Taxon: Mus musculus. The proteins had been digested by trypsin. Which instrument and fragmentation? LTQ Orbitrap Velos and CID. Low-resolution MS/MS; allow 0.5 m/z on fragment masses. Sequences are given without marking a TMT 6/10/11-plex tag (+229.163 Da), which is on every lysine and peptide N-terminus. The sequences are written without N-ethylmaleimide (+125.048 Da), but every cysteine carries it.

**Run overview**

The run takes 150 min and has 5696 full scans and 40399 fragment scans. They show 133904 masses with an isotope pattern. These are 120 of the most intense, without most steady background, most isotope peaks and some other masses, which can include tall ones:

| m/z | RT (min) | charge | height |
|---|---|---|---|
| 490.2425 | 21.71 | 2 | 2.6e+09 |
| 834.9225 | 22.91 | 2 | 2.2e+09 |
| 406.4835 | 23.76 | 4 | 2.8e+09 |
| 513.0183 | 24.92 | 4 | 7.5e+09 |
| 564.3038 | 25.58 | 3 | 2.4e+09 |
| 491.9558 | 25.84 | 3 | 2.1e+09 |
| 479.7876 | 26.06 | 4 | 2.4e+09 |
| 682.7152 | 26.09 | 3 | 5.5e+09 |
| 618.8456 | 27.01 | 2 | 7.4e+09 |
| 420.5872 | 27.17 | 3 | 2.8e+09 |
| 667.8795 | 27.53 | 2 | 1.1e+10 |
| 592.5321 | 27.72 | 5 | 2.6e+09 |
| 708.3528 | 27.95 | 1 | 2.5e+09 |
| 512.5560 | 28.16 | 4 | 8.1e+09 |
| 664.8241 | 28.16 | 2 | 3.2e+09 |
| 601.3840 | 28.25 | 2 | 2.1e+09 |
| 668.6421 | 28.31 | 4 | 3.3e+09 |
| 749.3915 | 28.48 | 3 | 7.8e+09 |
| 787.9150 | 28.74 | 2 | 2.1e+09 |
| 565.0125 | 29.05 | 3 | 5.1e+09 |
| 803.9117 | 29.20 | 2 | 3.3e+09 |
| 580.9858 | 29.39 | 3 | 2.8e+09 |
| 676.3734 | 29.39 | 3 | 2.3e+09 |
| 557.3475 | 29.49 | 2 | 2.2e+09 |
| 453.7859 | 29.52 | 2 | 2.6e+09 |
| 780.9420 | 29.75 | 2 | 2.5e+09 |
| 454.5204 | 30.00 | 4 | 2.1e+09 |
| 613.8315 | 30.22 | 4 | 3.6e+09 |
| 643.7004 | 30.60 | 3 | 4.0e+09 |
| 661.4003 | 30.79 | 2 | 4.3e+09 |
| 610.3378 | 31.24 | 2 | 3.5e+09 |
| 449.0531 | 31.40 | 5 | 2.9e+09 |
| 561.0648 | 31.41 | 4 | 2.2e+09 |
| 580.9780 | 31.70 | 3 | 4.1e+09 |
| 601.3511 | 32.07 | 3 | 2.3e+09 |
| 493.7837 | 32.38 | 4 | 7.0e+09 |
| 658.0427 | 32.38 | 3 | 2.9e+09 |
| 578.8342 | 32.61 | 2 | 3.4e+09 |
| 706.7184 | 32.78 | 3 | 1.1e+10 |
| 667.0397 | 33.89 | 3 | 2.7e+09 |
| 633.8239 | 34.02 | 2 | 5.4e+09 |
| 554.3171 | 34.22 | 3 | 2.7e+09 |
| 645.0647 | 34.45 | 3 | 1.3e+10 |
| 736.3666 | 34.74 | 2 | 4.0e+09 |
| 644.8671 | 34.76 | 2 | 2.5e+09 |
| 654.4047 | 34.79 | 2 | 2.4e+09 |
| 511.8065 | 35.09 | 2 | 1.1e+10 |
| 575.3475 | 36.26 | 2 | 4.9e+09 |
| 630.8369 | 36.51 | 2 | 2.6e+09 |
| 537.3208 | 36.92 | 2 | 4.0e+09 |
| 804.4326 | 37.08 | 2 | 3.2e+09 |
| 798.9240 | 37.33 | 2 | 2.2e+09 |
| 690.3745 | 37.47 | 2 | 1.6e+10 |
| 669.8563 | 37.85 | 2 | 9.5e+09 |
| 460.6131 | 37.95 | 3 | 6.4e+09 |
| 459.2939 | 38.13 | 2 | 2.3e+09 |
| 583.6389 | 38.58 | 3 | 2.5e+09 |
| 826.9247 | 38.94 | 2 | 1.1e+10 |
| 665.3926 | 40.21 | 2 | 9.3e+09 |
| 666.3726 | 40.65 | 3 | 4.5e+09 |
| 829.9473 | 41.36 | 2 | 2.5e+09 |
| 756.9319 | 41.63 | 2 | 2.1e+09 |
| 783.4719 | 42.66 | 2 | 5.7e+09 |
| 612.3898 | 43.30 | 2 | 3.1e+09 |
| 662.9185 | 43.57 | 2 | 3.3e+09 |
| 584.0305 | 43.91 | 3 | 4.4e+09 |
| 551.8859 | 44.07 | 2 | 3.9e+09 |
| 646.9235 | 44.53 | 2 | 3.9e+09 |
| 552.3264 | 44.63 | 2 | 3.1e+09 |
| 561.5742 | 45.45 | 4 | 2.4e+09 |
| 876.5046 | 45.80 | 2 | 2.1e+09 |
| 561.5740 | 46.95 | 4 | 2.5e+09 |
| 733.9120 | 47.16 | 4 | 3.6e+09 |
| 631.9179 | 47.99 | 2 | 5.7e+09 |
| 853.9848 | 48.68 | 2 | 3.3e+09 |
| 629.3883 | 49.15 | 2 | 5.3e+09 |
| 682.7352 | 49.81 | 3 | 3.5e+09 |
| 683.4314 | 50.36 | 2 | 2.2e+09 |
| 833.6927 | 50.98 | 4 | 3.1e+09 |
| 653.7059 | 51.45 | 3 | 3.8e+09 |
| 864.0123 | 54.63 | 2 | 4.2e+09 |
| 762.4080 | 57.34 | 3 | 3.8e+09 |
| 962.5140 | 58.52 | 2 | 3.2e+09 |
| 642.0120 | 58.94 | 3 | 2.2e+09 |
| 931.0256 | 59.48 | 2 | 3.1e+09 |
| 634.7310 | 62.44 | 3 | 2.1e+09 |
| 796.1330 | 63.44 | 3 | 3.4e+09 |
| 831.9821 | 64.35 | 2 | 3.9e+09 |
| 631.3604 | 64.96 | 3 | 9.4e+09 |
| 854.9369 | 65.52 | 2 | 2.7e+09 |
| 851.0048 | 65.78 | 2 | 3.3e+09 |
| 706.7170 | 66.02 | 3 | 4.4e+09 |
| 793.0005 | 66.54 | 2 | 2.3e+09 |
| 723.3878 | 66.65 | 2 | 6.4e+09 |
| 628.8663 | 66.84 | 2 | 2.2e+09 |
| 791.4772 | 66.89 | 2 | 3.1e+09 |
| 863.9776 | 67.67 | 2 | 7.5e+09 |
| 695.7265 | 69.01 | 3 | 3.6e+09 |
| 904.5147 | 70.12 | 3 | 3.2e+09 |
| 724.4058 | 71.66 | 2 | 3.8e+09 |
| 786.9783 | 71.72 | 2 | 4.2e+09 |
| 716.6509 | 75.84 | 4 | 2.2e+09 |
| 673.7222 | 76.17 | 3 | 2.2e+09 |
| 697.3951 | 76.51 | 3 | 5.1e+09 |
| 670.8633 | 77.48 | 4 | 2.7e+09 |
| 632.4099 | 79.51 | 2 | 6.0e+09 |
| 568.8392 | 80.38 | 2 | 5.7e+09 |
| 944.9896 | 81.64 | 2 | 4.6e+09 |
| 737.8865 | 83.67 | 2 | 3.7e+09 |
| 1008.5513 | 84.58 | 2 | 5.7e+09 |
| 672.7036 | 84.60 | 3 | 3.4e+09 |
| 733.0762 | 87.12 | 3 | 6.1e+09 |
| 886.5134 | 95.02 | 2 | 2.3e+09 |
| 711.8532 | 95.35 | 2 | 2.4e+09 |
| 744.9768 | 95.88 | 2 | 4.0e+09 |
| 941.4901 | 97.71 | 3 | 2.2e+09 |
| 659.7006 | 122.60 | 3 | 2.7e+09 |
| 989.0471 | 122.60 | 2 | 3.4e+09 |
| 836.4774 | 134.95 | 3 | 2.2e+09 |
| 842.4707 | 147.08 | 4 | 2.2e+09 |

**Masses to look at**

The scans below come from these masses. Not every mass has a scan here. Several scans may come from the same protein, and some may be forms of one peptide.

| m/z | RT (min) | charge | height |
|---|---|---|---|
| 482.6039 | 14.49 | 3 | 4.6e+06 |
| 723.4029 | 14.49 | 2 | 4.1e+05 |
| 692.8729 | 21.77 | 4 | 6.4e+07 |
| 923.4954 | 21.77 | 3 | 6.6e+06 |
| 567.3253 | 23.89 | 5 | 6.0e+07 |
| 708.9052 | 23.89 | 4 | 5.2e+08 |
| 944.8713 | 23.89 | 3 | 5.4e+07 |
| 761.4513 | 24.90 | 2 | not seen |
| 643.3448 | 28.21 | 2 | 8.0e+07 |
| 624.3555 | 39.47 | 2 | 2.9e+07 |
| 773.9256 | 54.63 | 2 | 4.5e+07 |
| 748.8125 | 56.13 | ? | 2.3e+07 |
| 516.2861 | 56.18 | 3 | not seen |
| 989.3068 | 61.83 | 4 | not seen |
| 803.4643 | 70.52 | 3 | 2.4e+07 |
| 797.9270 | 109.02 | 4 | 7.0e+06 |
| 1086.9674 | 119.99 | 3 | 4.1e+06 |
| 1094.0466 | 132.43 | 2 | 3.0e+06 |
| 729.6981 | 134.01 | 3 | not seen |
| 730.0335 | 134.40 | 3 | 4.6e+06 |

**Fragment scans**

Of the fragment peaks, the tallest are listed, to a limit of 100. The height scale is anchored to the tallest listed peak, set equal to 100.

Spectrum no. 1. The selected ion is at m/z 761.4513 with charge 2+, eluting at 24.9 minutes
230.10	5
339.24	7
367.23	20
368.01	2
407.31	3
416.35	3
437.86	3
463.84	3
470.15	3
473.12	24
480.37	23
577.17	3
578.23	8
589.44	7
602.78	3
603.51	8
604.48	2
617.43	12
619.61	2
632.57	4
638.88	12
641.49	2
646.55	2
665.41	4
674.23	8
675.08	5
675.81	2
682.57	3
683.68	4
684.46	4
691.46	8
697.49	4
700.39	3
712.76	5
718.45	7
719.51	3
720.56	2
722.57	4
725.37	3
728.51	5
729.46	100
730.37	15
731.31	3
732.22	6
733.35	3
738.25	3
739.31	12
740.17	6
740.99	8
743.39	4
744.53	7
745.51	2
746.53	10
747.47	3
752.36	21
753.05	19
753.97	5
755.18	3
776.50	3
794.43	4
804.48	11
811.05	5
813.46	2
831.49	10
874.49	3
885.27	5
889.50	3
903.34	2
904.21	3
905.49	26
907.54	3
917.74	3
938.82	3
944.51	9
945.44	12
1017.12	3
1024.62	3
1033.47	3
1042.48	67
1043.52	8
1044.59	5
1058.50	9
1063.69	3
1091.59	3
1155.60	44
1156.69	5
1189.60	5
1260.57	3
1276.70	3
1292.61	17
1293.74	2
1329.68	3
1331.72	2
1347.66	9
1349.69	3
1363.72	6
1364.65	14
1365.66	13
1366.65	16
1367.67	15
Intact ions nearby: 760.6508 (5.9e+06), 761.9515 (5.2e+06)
Matches:
  HLHTLIFNAAR | 0.99
From: 5'-nucleotidase domain-containing protein 3 (Nt5dc3, Q3UHB1)
Peak annotations: {"a1": 339.24, "b1": 367.23, "b2": 480.37, "a3": 589.44, "b8²⁺": 603.51, "b3": 617.43, "b9²⁺": 638.88, "y6": 691.46, "b4-H2O": 700.39, "b4": 718.45, "b4 iso1": 719.51, "p-H2O²⁺": 752.36, "y7": 804.48, "b5-H2O": 813.46, "b5": 831.49, "y8": 905.49, "b6": 944.51, "y9-H2O": 1024.62, "y9": 1042.48, "y9 iso1": 1043.52, "b7": 1091.59, "y10": 1155.60, "y10 iso1": 1156.69, "b9": 1276.70, "b10-H2O": 1329.68, "b10": 1347.66}

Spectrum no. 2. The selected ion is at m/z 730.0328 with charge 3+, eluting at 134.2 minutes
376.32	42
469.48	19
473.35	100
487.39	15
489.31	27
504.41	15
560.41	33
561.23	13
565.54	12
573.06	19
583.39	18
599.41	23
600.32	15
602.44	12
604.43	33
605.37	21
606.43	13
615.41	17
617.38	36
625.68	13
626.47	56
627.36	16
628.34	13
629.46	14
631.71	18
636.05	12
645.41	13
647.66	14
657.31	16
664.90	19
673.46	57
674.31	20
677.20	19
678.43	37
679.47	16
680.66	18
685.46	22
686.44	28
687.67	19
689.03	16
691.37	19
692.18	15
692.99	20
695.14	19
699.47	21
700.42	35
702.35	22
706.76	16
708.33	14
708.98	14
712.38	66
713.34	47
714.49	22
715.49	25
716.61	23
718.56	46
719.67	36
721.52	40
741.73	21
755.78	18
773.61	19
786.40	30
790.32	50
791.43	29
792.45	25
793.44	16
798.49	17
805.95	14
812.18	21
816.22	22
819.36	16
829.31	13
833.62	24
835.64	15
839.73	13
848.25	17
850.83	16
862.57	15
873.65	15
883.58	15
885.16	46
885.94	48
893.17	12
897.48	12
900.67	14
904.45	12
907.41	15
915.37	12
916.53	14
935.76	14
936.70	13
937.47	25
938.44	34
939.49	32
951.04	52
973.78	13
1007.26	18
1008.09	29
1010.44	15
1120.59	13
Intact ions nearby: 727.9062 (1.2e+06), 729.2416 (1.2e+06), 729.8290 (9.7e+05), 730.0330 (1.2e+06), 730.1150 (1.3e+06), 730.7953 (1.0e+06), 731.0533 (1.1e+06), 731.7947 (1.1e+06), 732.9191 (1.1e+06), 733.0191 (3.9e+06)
Matches:
  WVYPSEQMFWNAMLR at M+1 | 0.60
From: Holocytochrome c-type synthase (Hccs, P53702), if the peptide is right
Peak annotations: {"y7²⁺": 469.48, "a2": 487.39, "b7²⁺": 560.41, "y5": 604.43, "b3": 678.43, "b3 iso1": 679.47, "b9²⁺": 699.47, "y6": 790.32, "y6 iso1": 791.43, "b5": 862.57, "b12²⁺": 885.16, "y7": 937.47, "b14²⁺": 1007.26}

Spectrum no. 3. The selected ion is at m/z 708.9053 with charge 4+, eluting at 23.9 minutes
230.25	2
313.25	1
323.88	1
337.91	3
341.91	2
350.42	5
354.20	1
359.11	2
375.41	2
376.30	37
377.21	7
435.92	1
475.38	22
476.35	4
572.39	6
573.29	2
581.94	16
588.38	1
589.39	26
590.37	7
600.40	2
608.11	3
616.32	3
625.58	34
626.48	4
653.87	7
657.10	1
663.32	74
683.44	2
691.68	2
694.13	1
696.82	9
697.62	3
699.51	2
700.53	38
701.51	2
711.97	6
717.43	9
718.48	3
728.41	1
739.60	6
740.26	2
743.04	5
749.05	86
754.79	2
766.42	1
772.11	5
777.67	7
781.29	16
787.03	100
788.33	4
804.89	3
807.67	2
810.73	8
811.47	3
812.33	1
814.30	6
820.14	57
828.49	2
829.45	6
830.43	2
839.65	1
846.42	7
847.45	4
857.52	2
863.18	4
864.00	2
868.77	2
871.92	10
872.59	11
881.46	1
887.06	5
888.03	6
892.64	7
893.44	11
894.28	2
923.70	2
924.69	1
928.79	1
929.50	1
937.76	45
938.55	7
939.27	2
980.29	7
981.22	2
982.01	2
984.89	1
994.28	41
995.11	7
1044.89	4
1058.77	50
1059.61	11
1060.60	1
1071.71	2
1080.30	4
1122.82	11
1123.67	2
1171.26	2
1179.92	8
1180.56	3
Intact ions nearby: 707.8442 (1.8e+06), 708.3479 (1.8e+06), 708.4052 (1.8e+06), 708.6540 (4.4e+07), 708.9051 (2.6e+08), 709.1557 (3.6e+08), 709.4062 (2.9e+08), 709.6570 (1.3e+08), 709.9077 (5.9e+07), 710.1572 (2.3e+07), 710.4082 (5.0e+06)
Matches:
  SKPVTSRPQSSEMLEQNVK | 0.99
From: NADH dehydrogenase (Ubiquinone) flavoprotein 3 (Ndufv3, Q91WP8)
Peak annotations: {"y1": 376.30, "y1 iso1": 377.21, "y2": 475.38, "y2 iso1": 476.35, "y3-NH3": 572.39, "y3-NH3 iso1": 573.29, "b12³⁺": 581.94, "y3": 589.39, "y3 iso1": 590.37, "b13³⁺": 625.58, "y9²⁺": 653.87, "b14³⁺": 663.32, "y4": 717.43, "y4 iso1": 718.48, "b16³⁺": 749.05, "b17³⁺": 787.03, "b18³⁺": 820.14, "y5-H2O": 828.49, "y5-NH3": 829.45, "y5-NH3 iso1": 830.43, "y5": 846.42, "y5 iso1": 847.45, "b12²⁺": 871.92, "y13²⁺": 888.03, "b13²⁺": 937.76, "b14²⁺": 994.28, "b15²⁺ or b6": 1058.77, "y17²⁺": 1080.30, "b16²⁺": 1122.82}

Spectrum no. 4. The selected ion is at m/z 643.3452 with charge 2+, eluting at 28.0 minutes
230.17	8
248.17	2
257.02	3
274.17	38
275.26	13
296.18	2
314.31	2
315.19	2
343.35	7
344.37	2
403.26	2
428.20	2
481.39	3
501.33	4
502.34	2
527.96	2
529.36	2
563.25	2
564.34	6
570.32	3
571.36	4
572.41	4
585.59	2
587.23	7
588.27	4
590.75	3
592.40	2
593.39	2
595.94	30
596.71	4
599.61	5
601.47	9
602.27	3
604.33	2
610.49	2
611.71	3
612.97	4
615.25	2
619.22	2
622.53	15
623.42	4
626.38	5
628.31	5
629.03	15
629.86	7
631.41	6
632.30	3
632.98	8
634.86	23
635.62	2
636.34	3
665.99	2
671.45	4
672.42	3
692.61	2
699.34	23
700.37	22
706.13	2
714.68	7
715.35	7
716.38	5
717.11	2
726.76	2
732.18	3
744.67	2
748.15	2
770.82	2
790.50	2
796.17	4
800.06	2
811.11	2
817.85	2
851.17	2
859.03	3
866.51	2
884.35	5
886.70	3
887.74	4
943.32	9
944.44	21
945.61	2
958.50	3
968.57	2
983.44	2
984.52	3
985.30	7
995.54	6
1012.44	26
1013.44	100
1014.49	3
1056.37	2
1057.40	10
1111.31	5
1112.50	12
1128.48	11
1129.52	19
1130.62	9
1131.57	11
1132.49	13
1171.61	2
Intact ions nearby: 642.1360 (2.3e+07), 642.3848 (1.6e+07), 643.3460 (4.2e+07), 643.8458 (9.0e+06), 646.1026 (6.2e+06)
Matches:
  LCGAPSEVR | 0.99
From: 182 kDa tankyrase-1-binding protein (Tnks1bp1, P58871)
Peak annotations: {"y2": 274.17, "a1": 315.19, "b1": 343.35, "y3": 403.26, "y5-NH3": 570.32, "b2": 571.36, "y5": 587.23, "b3": 628.31, "b4": 699.34, "y7": 715.35, "y8": 943.32, "a7": 984.52, "b7": 1012.44}

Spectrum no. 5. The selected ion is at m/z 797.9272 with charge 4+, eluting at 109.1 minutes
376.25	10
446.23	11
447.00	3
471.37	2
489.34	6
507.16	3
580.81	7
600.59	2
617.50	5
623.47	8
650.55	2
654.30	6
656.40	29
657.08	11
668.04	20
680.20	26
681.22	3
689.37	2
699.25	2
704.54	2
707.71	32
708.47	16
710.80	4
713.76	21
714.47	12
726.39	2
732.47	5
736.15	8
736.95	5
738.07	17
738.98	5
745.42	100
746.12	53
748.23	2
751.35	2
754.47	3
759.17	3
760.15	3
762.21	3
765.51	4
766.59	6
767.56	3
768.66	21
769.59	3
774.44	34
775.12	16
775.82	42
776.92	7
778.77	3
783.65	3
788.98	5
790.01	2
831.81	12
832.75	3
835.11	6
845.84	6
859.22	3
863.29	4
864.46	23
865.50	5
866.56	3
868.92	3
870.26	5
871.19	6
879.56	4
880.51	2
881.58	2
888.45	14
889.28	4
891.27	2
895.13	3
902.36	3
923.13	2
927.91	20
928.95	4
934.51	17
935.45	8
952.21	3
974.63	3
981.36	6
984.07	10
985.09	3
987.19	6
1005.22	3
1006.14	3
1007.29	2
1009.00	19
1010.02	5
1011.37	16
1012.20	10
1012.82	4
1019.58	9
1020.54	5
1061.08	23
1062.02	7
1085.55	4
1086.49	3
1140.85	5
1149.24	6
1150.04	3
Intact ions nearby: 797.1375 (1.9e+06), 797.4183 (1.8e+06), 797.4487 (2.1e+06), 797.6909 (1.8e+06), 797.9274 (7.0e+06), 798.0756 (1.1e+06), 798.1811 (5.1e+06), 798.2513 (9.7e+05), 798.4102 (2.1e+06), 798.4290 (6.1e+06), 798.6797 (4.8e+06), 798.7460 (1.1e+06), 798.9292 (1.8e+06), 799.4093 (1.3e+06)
Matches:
  GGFREDQWEEEFDKIPLFMK | 0.99
From: Tetratricopeptide repeat protein 4 (Ttc4, Q8R3H9)
Peak annotations: {"y1": 376.25, "b6²⁺": 446.23, "y3": 654.30, "b9²⁺ or y7²⁺": 668.04, "b15³⁺": 775.82, "y5": 864.46, "y5 iso1": 865.50, "b13²⁺ or y11²⁺": 927.91, "b7": 1019.58, "b7 iso1": 1020.54}

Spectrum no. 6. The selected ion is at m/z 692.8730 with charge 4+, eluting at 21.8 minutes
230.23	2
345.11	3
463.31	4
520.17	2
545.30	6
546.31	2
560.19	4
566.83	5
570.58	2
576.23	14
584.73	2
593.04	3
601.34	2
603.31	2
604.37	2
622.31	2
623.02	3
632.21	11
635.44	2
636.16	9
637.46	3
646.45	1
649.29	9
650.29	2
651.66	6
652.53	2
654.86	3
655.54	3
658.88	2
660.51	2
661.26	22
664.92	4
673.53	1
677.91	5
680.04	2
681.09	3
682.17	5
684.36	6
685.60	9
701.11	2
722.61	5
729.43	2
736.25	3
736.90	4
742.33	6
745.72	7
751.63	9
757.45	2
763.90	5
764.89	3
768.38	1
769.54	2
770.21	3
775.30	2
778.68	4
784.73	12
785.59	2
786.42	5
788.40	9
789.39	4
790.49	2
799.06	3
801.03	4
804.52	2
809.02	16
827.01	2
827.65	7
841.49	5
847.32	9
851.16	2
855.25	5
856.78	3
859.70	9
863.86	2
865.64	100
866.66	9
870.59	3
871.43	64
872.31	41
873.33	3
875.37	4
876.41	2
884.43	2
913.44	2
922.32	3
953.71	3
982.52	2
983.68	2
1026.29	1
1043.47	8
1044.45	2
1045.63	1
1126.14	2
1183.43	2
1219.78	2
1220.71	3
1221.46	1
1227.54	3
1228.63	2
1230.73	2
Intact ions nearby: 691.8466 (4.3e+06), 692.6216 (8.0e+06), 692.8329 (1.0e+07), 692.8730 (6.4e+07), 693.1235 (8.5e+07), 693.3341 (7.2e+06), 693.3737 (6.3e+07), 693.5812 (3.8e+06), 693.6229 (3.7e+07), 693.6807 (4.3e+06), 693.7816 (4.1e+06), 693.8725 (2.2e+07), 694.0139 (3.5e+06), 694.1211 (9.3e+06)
Matches:
  DSLPSGPREEAKPASPSSVQDR | 0.99
From: Transport and Golgi organization protein 1 homolog (Mia3, Q8BI84)
Peak annotations: {"b1": 345.11, "b3": 545.30, "b3 iso1": 546.31, "b12³⁺": 576.23, "b14³⁺": 632.21, "b10²⁺": 649.29, "b15³⁺": 661.26, "b18³⁺": 751.63, "b19³⁺": 784.73, "b6": 786.42, "y7": 788.40, "y7 iso1": 789.39, "y13²⁺": 801.03, "y21³⁺": 809.02, "y14²⁺": 865.64, "y8": 875.37, "y8 iso1": 876.41, "y10": 1043.47, "y10 iso1": 1044.45}

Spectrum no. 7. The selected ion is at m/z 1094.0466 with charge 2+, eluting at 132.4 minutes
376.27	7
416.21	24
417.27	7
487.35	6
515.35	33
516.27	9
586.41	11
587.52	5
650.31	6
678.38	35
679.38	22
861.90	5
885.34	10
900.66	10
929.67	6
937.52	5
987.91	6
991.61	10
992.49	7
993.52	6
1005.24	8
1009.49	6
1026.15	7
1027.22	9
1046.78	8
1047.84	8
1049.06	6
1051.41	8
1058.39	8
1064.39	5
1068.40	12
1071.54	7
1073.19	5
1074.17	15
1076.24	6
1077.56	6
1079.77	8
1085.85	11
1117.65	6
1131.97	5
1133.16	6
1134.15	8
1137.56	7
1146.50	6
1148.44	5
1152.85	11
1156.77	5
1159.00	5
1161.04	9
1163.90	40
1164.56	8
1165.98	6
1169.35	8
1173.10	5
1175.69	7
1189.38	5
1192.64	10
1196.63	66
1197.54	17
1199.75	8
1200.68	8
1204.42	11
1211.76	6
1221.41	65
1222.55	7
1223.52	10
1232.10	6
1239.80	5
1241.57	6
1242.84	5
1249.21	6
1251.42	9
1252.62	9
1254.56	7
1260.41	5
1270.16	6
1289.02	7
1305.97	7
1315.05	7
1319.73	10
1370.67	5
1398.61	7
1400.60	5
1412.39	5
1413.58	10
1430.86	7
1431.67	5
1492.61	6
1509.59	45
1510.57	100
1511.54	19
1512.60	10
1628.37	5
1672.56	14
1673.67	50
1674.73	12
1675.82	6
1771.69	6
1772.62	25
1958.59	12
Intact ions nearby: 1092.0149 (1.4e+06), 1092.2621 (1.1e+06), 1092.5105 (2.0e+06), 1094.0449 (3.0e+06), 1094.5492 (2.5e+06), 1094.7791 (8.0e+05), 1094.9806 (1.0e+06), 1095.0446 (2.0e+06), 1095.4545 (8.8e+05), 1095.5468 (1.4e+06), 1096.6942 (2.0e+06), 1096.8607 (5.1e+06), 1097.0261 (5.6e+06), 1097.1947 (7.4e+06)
Matches:
  WVYPSEQMFWNAMLR | 0.99
From: Holocytochrome c-type synthase (Hccs, P53702)
Peak annotations: {"b1": 416.21, "b1 iso1": 417.27, "a2": 487.35, "b2": 515.35, "b2 iso1": 516.27, "y5-H2O": 586.41, "y5-H2O iso1": 587.52, "a3": 650.31, "b3": 678.38, "y7": 937.52, "b6": 991.61, "b6 iso1": 992.49, "y8-NH3": 1051.41, "y8": 1068.40, "p-NH3²⁺": 1085.85, "y9": 1196.63, "y9 iso1": 1197.54, "y12-NH3": 1492.61, "y12": 1509.59, "y13": 1672.56, "y14": 1771.69}

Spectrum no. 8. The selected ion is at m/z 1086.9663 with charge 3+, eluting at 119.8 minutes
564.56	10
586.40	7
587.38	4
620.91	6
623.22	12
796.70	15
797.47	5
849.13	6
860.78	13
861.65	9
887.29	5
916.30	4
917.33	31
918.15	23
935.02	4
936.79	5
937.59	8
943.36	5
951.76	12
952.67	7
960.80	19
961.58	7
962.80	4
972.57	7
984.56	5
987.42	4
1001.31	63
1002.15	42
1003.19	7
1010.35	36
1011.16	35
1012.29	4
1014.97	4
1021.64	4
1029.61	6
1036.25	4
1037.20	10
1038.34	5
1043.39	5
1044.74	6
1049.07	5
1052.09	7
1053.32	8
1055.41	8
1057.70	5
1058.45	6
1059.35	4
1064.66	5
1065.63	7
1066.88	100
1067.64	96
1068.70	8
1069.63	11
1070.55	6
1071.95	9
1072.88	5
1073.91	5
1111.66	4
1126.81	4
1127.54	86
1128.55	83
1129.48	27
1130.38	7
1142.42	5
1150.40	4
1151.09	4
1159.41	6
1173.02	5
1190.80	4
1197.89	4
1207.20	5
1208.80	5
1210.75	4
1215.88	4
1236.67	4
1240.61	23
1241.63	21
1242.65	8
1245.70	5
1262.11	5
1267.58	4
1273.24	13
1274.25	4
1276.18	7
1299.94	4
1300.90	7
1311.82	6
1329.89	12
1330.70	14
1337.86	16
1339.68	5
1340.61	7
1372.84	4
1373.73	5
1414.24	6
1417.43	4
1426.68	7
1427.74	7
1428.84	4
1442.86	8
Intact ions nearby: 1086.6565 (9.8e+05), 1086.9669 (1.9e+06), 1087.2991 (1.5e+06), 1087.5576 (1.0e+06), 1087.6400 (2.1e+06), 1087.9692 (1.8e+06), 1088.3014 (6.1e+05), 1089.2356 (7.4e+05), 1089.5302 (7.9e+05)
Matches:
  LKPCPAGIIDQLSVIPNSNEPLK | 0.98
From: WD repeat-containing protein 7 (Wdr7, Q920I9)
Peak annotations: {"y8²⁺": 564.56, "y3": 586.40, "b10²⁺": 796.70, "b11²⁺": 860.78, "b12²⁺": 917.33, "b13-H2O²⁺": 951.76, "b13²⁺": 960.80, "b14-H2O²⁺": 1001.31, "b14²⁺": 1010.35, "b15²⁺": 1066.88, "y8": 1127.54, "y9": 1240.61, "y9 iso1": 1241.63, "y10": 1339.68}

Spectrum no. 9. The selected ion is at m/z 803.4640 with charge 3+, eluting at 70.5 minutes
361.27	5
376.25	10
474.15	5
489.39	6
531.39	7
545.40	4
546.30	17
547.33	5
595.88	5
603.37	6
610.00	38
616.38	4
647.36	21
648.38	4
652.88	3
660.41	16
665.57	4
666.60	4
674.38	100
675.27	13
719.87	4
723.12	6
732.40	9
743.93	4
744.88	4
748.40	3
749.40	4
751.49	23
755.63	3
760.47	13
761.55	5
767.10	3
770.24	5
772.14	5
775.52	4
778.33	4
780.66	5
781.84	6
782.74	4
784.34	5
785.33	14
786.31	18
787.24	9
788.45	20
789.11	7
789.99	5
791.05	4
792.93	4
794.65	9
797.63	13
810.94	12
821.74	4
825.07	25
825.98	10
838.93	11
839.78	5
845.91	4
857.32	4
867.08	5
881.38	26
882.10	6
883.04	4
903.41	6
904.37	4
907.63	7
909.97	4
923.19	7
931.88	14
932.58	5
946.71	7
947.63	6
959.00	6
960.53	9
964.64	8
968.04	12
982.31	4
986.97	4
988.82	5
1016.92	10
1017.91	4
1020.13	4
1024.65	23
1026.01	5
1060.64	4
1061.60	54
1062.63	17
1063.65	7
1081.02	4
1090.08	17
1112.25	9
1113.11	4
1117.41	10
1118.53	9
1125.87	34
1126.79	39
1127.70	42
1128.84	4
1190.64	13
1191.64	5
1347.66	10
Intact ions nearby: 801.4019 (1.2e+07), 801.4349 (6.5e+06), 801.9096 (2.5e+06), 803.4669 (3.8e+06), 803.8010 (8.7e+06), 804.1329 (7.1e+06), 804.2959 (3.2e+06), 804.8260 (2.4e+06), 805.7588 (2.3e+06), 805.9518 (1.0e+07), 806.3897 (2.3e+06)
Matches:
  MLEEKEEPGFLTGLK | 0.99
From: HECT domain E3 ubiquitin protein ligase 4 (Hectd4, E9Q2E4)
Peak annotations: {"b1": 361.27, "y1": 376.25, "y2": 489.39, "y8²⁺": 531.39, "y3": 546.30, "y3 iso1": 547.33, "y9²⁺": 595.88, "b3": 603.37, "b6²⁺": 610.00, "y4": 647.36, "y4 iso1": 648.38, "y10²⁺": 660.41, "b7²⁺": 674.38, "b4": 732.40, "b9²⁺": 751.49, "y5": 760.47, "y5 iso1": 761.55, "p-H2O³⁺": 797.63, "b10²⁺": 825.07, "y11²⁺": 838.93, "b11²⁺": 881.38, "y6": 907.63, "b12²⁺": 931.88, "b13²⁺": 960.53, "y7": 964.64, "y13²⁺": 968.04, "b14²⁺": 1016.92, "y14²⁺": 1024.65, "y8": 1061.60, "y8 iso1": 1062.63, "y9": 1190.64, "y9 iso1": 1191.64, "b7": 1347.66}

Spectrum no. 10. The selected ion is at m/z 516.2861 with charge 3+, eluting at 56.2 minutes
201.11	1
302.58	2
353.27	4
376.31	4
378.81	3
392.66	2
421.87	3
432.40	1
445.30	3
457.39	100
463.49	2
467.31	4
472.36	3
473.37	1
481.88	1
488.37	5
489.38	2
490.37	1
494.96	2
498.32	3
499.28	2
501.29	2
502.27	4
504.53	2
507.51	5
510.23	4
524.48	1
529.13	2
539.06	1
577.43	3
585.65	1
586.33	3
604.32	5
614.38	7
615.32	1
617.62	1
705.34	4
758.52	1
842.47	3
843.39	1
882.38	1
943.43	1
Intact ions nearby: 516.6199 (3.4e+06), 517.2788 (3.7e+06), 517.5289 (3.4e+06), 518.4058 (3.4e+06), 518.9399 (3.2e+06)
Matches:
  TVALCTCK | 0.99
From: CDGSH iron-sulfur domain-containing protein 3, mitochondrial (Cisd3, B1AR13)
Peak annotations: {"y3²⁺": 353.27, "y1": 376.31, "b5²⁺": 421.87, "y4²⁺": 467.31, "b6²⁺": 472.36, "b3": 501.29, "p-H2O³⁺": 510.23, "b7-H2O²⁺": 577.43, "y2": 604.32, "b4": 614.38, "b4 iso1": 615.32, "y3": 705.34, "b5": 842.47, "b5 iso1": 843.39}

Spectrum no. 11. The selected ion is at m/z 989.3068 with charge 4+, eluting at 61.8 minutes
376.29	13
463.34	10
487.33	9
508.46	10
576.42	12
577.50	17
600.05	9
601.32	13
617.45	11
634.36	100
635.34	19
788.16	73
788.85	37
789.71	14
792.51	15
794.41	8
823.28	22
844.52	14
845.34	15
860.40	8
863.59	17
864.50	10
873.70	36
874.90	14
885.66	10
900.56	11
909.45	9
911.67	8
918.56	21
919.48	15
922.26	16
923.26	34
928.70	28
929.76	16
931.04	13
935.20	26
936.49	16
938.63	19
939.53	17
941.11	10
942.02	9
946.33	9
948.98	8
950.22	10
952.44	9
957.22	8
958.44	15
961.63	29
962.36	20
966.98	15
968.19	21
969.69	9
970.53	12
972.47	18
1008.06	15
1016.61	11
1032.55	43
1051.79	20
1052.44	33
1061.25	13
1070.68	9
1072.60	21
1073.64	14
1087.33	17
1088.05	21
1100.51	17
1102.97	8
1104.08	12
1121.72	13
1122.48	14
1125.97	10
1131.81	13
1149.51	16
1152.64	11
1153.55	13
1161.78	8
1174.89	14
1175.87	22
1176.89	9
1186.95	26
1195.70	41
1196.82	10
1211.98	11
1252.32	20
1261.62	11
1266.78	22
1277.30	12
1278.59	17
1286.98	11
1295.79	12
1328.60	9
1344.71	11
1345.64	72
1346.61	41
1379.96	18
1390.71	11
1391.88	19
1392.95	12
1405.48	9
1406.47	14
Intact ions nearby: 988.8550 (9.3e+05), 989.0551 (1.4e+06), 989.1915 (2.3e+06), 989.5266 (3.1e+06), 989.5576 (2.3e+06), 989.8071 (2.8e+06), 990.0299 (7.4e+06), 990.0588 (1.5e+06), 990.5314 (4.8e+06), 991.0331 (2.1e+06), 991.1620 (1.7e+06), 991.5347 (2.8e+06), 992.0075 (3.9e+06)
Matches:
  SLGVAPLLGN[Deamidated]NKPDASKDSTEVPDGSVSGPK | 0.35
  SLGVAPLLGNN[Deamidated]KPDASKDSTEVPDGSVSGPK | 0.30
The doubt is over which residue is modified.
From: Transport and Golgi organization protein 1 homolog (Mia3, Q8BI84), if the peptide is right
Peak annotations for the first candidate: {"y1": 376.29, "b3": 487.33, "y4": 617.45, "y7": 860.40, "b14²⁺": 918.56, "b24³⁺": 1032.55, "y9": 1072.60, "y9 iso1": 1073.64, "b10": 1152.64, "b11": 1266.78, "b19²⁺": 1277.30, "y20²⁺": 1344.71}

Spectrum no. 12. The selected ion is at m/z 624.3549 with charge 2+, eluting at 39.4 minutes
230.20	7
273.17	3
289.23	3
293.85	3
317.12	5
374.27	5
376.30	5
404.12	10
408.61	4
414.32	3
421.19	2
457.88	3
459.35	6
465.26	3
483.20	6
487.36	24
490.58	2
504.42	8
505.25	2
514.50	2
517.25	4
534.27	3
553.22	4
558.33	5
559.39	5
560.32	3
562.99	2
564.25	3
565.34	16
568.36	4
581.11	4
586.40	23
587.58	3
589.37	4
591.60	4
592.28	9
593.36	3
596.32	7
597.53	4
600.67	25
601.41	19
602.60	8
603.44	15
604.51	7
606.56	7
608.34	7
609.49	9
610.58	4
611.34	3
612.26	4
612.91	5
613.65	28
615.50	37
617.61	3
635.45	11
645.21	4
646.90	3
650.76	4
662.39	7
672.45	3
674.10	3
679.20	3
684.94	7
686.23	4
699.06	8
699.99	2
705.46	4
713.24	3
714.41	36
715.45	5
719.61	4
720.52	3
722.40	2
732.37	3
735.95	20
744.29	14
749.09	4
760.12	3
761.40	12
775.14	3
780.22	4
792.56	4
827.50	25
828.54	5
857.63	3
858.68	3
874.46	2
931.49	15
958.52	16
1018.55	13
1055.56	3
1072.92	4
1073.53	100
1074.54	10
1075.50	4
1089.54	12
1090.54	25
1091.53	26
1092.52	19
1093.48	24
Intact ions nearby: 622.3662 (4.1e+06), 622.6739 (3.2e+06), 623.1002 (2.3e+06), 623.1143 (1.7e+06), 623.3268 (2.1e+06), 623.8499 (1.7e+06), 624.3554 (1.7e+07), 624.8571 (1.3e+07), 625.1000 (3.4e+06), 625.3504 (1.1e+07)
Matches:
  SGLVQLMDR | 0.99
From: HECT domain E3 ubiquitin protein ligase 4 (Hectd4, E9Q2E4)
Peak annotations: {"a1": 289.23, "b1": 317.12, "b2": 374.27, "y3-NH3": 404.12, "y3": 421.19, "a3": 459.35, "b3": 487.36, "y4-NH3": 517.25, "y4": 534.27, "b4-H2O": 568.36, "b4": 586.40, "b4 iso1": 587.58, "p-H2O²⁺": 615.50, "y5": 662.39, "b5": 714.41, "b5 iso1": 715.45, "y6-NH3": 744.29, "y6": 761.40, "b6": 827.50, "b6 iso1": 828.54, "y7": 874.46, "y8": 931.49, "b7": 958.52, "b8-H2O": 1055.56, "b8": 1073.53, "b8 iso1": 1074.54}

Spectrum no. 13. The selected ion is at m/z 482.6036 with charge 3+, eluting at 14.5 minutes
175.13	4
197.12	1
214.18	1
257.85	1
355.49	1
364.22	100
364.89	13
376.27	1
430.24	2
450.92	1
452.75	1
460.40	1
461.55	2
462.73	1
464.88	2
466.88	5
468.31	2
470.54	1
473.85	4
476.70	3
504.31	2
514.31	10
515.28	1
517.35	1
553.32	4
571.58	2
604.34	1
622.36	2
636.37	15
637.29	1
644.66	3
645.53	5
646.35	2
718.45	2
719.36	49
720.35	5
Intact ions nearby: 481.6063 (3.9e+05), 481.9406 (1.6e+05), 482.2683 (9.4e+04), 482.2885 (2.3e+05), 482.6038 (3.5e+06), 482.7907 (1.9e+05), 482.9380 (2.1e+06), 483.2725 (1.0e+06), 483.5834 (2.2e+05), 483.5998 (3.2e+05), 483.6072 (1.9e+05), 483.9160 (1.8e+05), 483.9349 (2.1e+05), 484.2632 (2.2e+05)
Matches:
  SISSDGRPLER | 0.99
From: Signal-induced proliferation-associated 1-like protein 1 (Sipa1l1, Q8C0T5)
Peak annotations: {"y1": 175.13, "y6²⁺": 364.22, "b7²⁺": 466.88, "p-H2O³⁺": 476.70, "y4": 514.31, "y4 iso1": 515.28, "b10²⁺": 636.37, "b5": 719.36, "b5 iso1": 720.35}

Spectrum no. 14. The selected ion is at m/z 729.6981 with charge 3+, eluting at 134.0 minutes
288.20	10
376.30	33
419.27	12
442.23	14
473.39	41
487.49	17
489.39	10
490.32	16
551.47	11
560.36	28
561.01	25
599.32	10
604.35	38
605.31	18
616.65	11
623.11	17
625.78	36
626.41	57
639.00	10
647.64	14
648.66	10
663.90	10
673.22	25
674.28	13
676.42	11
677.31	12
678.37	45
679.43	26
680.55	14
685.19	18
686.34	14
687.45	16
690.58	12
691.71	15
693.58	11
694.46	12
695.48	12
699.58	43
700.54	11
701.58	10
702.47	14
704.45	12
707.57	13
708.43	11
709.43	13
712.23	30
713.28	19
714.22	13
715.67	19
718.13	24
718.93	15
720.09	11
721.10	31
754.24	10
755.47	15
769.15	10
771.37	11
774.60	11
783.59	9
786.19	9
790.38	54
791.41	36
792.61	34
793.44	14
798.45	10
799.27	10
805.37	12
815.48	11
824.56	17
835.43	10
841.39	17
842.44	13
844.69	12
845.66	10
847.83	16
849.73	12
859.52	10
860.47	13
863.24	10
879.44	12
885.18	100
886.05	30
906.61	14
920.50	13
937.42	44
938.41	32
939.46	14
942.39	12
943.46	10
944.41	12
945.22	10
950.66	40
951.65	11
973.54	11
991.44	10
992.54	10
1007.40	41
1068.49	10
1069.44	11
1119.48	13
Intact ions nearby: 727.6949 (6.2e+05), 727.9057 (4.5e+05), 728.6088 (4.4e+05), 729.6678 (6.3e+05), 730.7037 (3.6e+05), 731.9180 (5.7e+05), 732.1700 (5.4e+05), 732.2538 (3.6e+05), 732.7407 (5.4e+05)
The same neutral mass as scan 7, at another charge, but 2 min later. The peaks in common include that scan's b3, b6, y7 and y8.
Matches:
  WVYPSEQMFWNAMLR | 0.99
From: Holocytochrome c-type synthase (Hccs, P53702)
Peak annotations: {"y2": 288.20, "y3": 419.27, "y4": 490.32, "b7²⁺": 560.36, "y5": 604.35, "y5 iso1": 605.31, "b8²⁺": 625.78, "b3": 678.37, "b3 iso1": 679.43, "b9²⁺": 699.58, "y12²⁺": 755.47, "y6": 790.38, "y6 iso1": 791.41, "b12²⁺": 885.18, "y7": 937.42, "y7 iso1": 938.41, "b13²⁺": 950.66, "b6": 991.44, "b14²⁺": 1007.40, "y8": 1068.49, "b7": 1119.48}

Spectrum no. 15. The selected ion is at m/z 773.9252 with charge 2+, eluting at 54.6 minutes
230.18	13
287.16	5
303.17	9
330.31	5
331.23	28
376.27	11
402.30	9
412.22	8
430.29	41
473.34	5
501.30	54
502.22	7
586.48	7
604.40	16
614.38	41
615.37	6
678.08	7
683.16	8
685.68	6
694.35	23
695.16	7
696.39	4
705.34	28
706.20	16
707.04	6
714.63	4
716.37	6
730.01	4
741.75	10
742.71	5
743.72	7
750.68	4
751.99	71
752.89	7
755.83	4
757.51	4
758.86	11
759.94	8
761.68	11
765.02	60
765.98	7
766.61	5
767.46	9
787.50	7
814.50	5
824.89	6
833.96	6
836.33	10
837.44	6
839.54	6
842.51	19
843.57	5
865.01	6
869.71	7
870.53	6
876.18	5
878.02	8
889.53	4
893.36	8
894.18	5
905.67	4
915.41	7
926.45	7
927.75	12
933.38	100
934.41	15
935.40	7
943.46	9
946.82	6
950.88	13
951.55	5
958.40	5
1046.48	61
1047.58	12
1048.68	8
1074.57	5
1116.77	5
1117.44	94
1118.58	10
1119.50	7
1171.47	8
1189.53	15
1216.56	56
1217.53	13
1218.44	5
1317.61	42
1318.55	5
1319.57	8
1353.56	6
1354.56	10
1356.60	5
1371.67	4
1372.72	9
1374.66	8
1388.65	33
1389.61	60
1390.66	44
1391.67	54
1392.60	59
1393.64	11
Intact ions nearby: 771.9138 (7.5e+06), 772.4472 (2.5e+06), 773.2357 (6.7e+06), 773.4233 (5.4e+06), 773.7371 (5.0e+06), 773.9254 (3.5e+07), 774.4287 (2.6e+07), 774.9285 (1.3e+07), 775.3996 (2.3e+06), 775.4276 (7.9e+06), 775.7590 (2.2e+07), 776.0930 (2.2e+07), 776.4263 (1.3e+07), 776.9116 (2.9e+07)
The same neutral mass as scan 10, at another charge, but 2 min earlier. Shared peaks include that scan's b3, b4, b5, y1, y2 and y3.
Matches:
  TVALCTCK | 0.99
From: CDGSH iron-sulfur domain-containing protein 3, mitochondrial (Cisd3, B1AR13)
Peak annotations: {"a1": 303.17, "b1": 331.23, "y1": 376.27, "a2": 402.30, "b2-H2O": 412.22, "b2": 430.29, "a3": 473.34, "b3": 501.30, "b3 iso1": 502.22, "y2": 604.40, "b4": 614.38, "b4 iso1": 615.37, "y3": 705.34, "y3 iso1": 706.20, "p-H2O²⁺": 765.02, "b5": 842.51, "b5 iso1": 843.57, "y4-H2O": 915.41, "y4": 933.38, "y4 iso1": 934.41, "b6": 943.46, "y5": 1046.48, "y5 iso1": 1047.58, "y6": 1117.44, "y6 iso1": 1118.58, "b7": 1171.47, "y7": 1216.56, "y7 iso1": 1217.53}

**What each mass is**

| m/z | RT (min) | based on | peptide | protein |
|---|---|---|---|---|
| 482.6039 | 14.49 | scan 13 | SISSDGRPLER | Sipa1l1 |
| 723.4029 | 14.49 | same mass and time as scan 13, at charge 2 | SISSDGRPLER | Sipa1l1 |
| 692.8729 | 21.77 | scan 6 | DSLPSGPREEAKPASPSSVQDR | Mia3 |
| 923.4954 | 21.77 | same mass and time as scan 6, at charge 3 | DSLPSGPREEAKPASPSSVQDR | Mia3 |
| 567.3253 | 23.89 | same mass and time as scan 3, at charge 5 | SKPVTSRPQSSEMLEQNVK | Ndufv3 |
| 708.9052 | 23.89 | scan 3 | SKPVTSRPQSSEMLEQNVK | Ndufv3 |
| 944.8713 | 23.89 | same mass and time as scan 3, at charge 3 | SKPVTSRPQSSEMLEQNVK | Ndufv3 |
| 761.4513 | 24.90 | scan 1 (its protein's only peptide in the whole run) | HLHTLIFNAAR | Nt5dc3 (rests on one peptide) |
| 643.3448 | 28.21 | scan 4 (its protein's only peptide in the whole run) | LCGAPSEVR | Tnks1bp1 (rests on one peptide) |
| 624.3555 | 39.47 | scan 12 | SGLVQLMDR | Hectd4 |
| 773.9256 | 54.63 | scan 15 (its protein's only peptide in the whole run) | TVALCTCK | Cisd3 (rests on one peptide) |
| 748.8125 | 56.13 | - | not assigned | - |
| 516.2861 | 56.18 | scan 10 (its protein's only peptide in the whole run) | TVALCTCK | Cisd3 (rests on one peptide) |
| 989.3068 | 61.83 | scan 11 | SLGVAPLLGN[Deamidated]NKPDASKDSTEVPDGSVSGPK (only a guess) | Mia3, if the peptide is right |
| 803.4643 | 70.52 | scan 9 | MLEEKEEPGFLTGLK | Hectd4 |
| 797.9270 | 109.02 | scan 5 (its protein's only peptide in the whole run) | GGFREDQWEEEFDKIPLFMK | Ttc4 (rests on one peptide) |
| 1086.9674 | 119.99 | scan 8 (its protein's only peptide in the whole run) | LKPCPAGIIDQLSVIPNSNEPLK | Wdr7 (rests on one peptide) |
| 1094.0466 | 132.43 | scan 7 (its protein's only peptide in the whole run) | WVYPSEQMFWNAMLR | Hccs (rests on one peptide) |
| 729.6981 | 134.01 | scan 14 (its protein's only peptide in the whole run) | WVYPSEQMFWNAMLR | Hccs (rests on one peptide) |
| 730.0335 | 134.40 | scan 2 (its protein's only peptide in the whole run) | WVYPSEQMFWNAMLR at M+1 (uncertain) | Hccs, if the peptide is right (rests on one peptide) |

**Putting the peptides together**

- Scans 9 and 12: 2 peptides of HECT domain E3 ubiquitin protein ligase 4 (Hectd4, E9Q2E4). These scans cover residues 1045-1059 and 1712-1720 of its 4418 residues.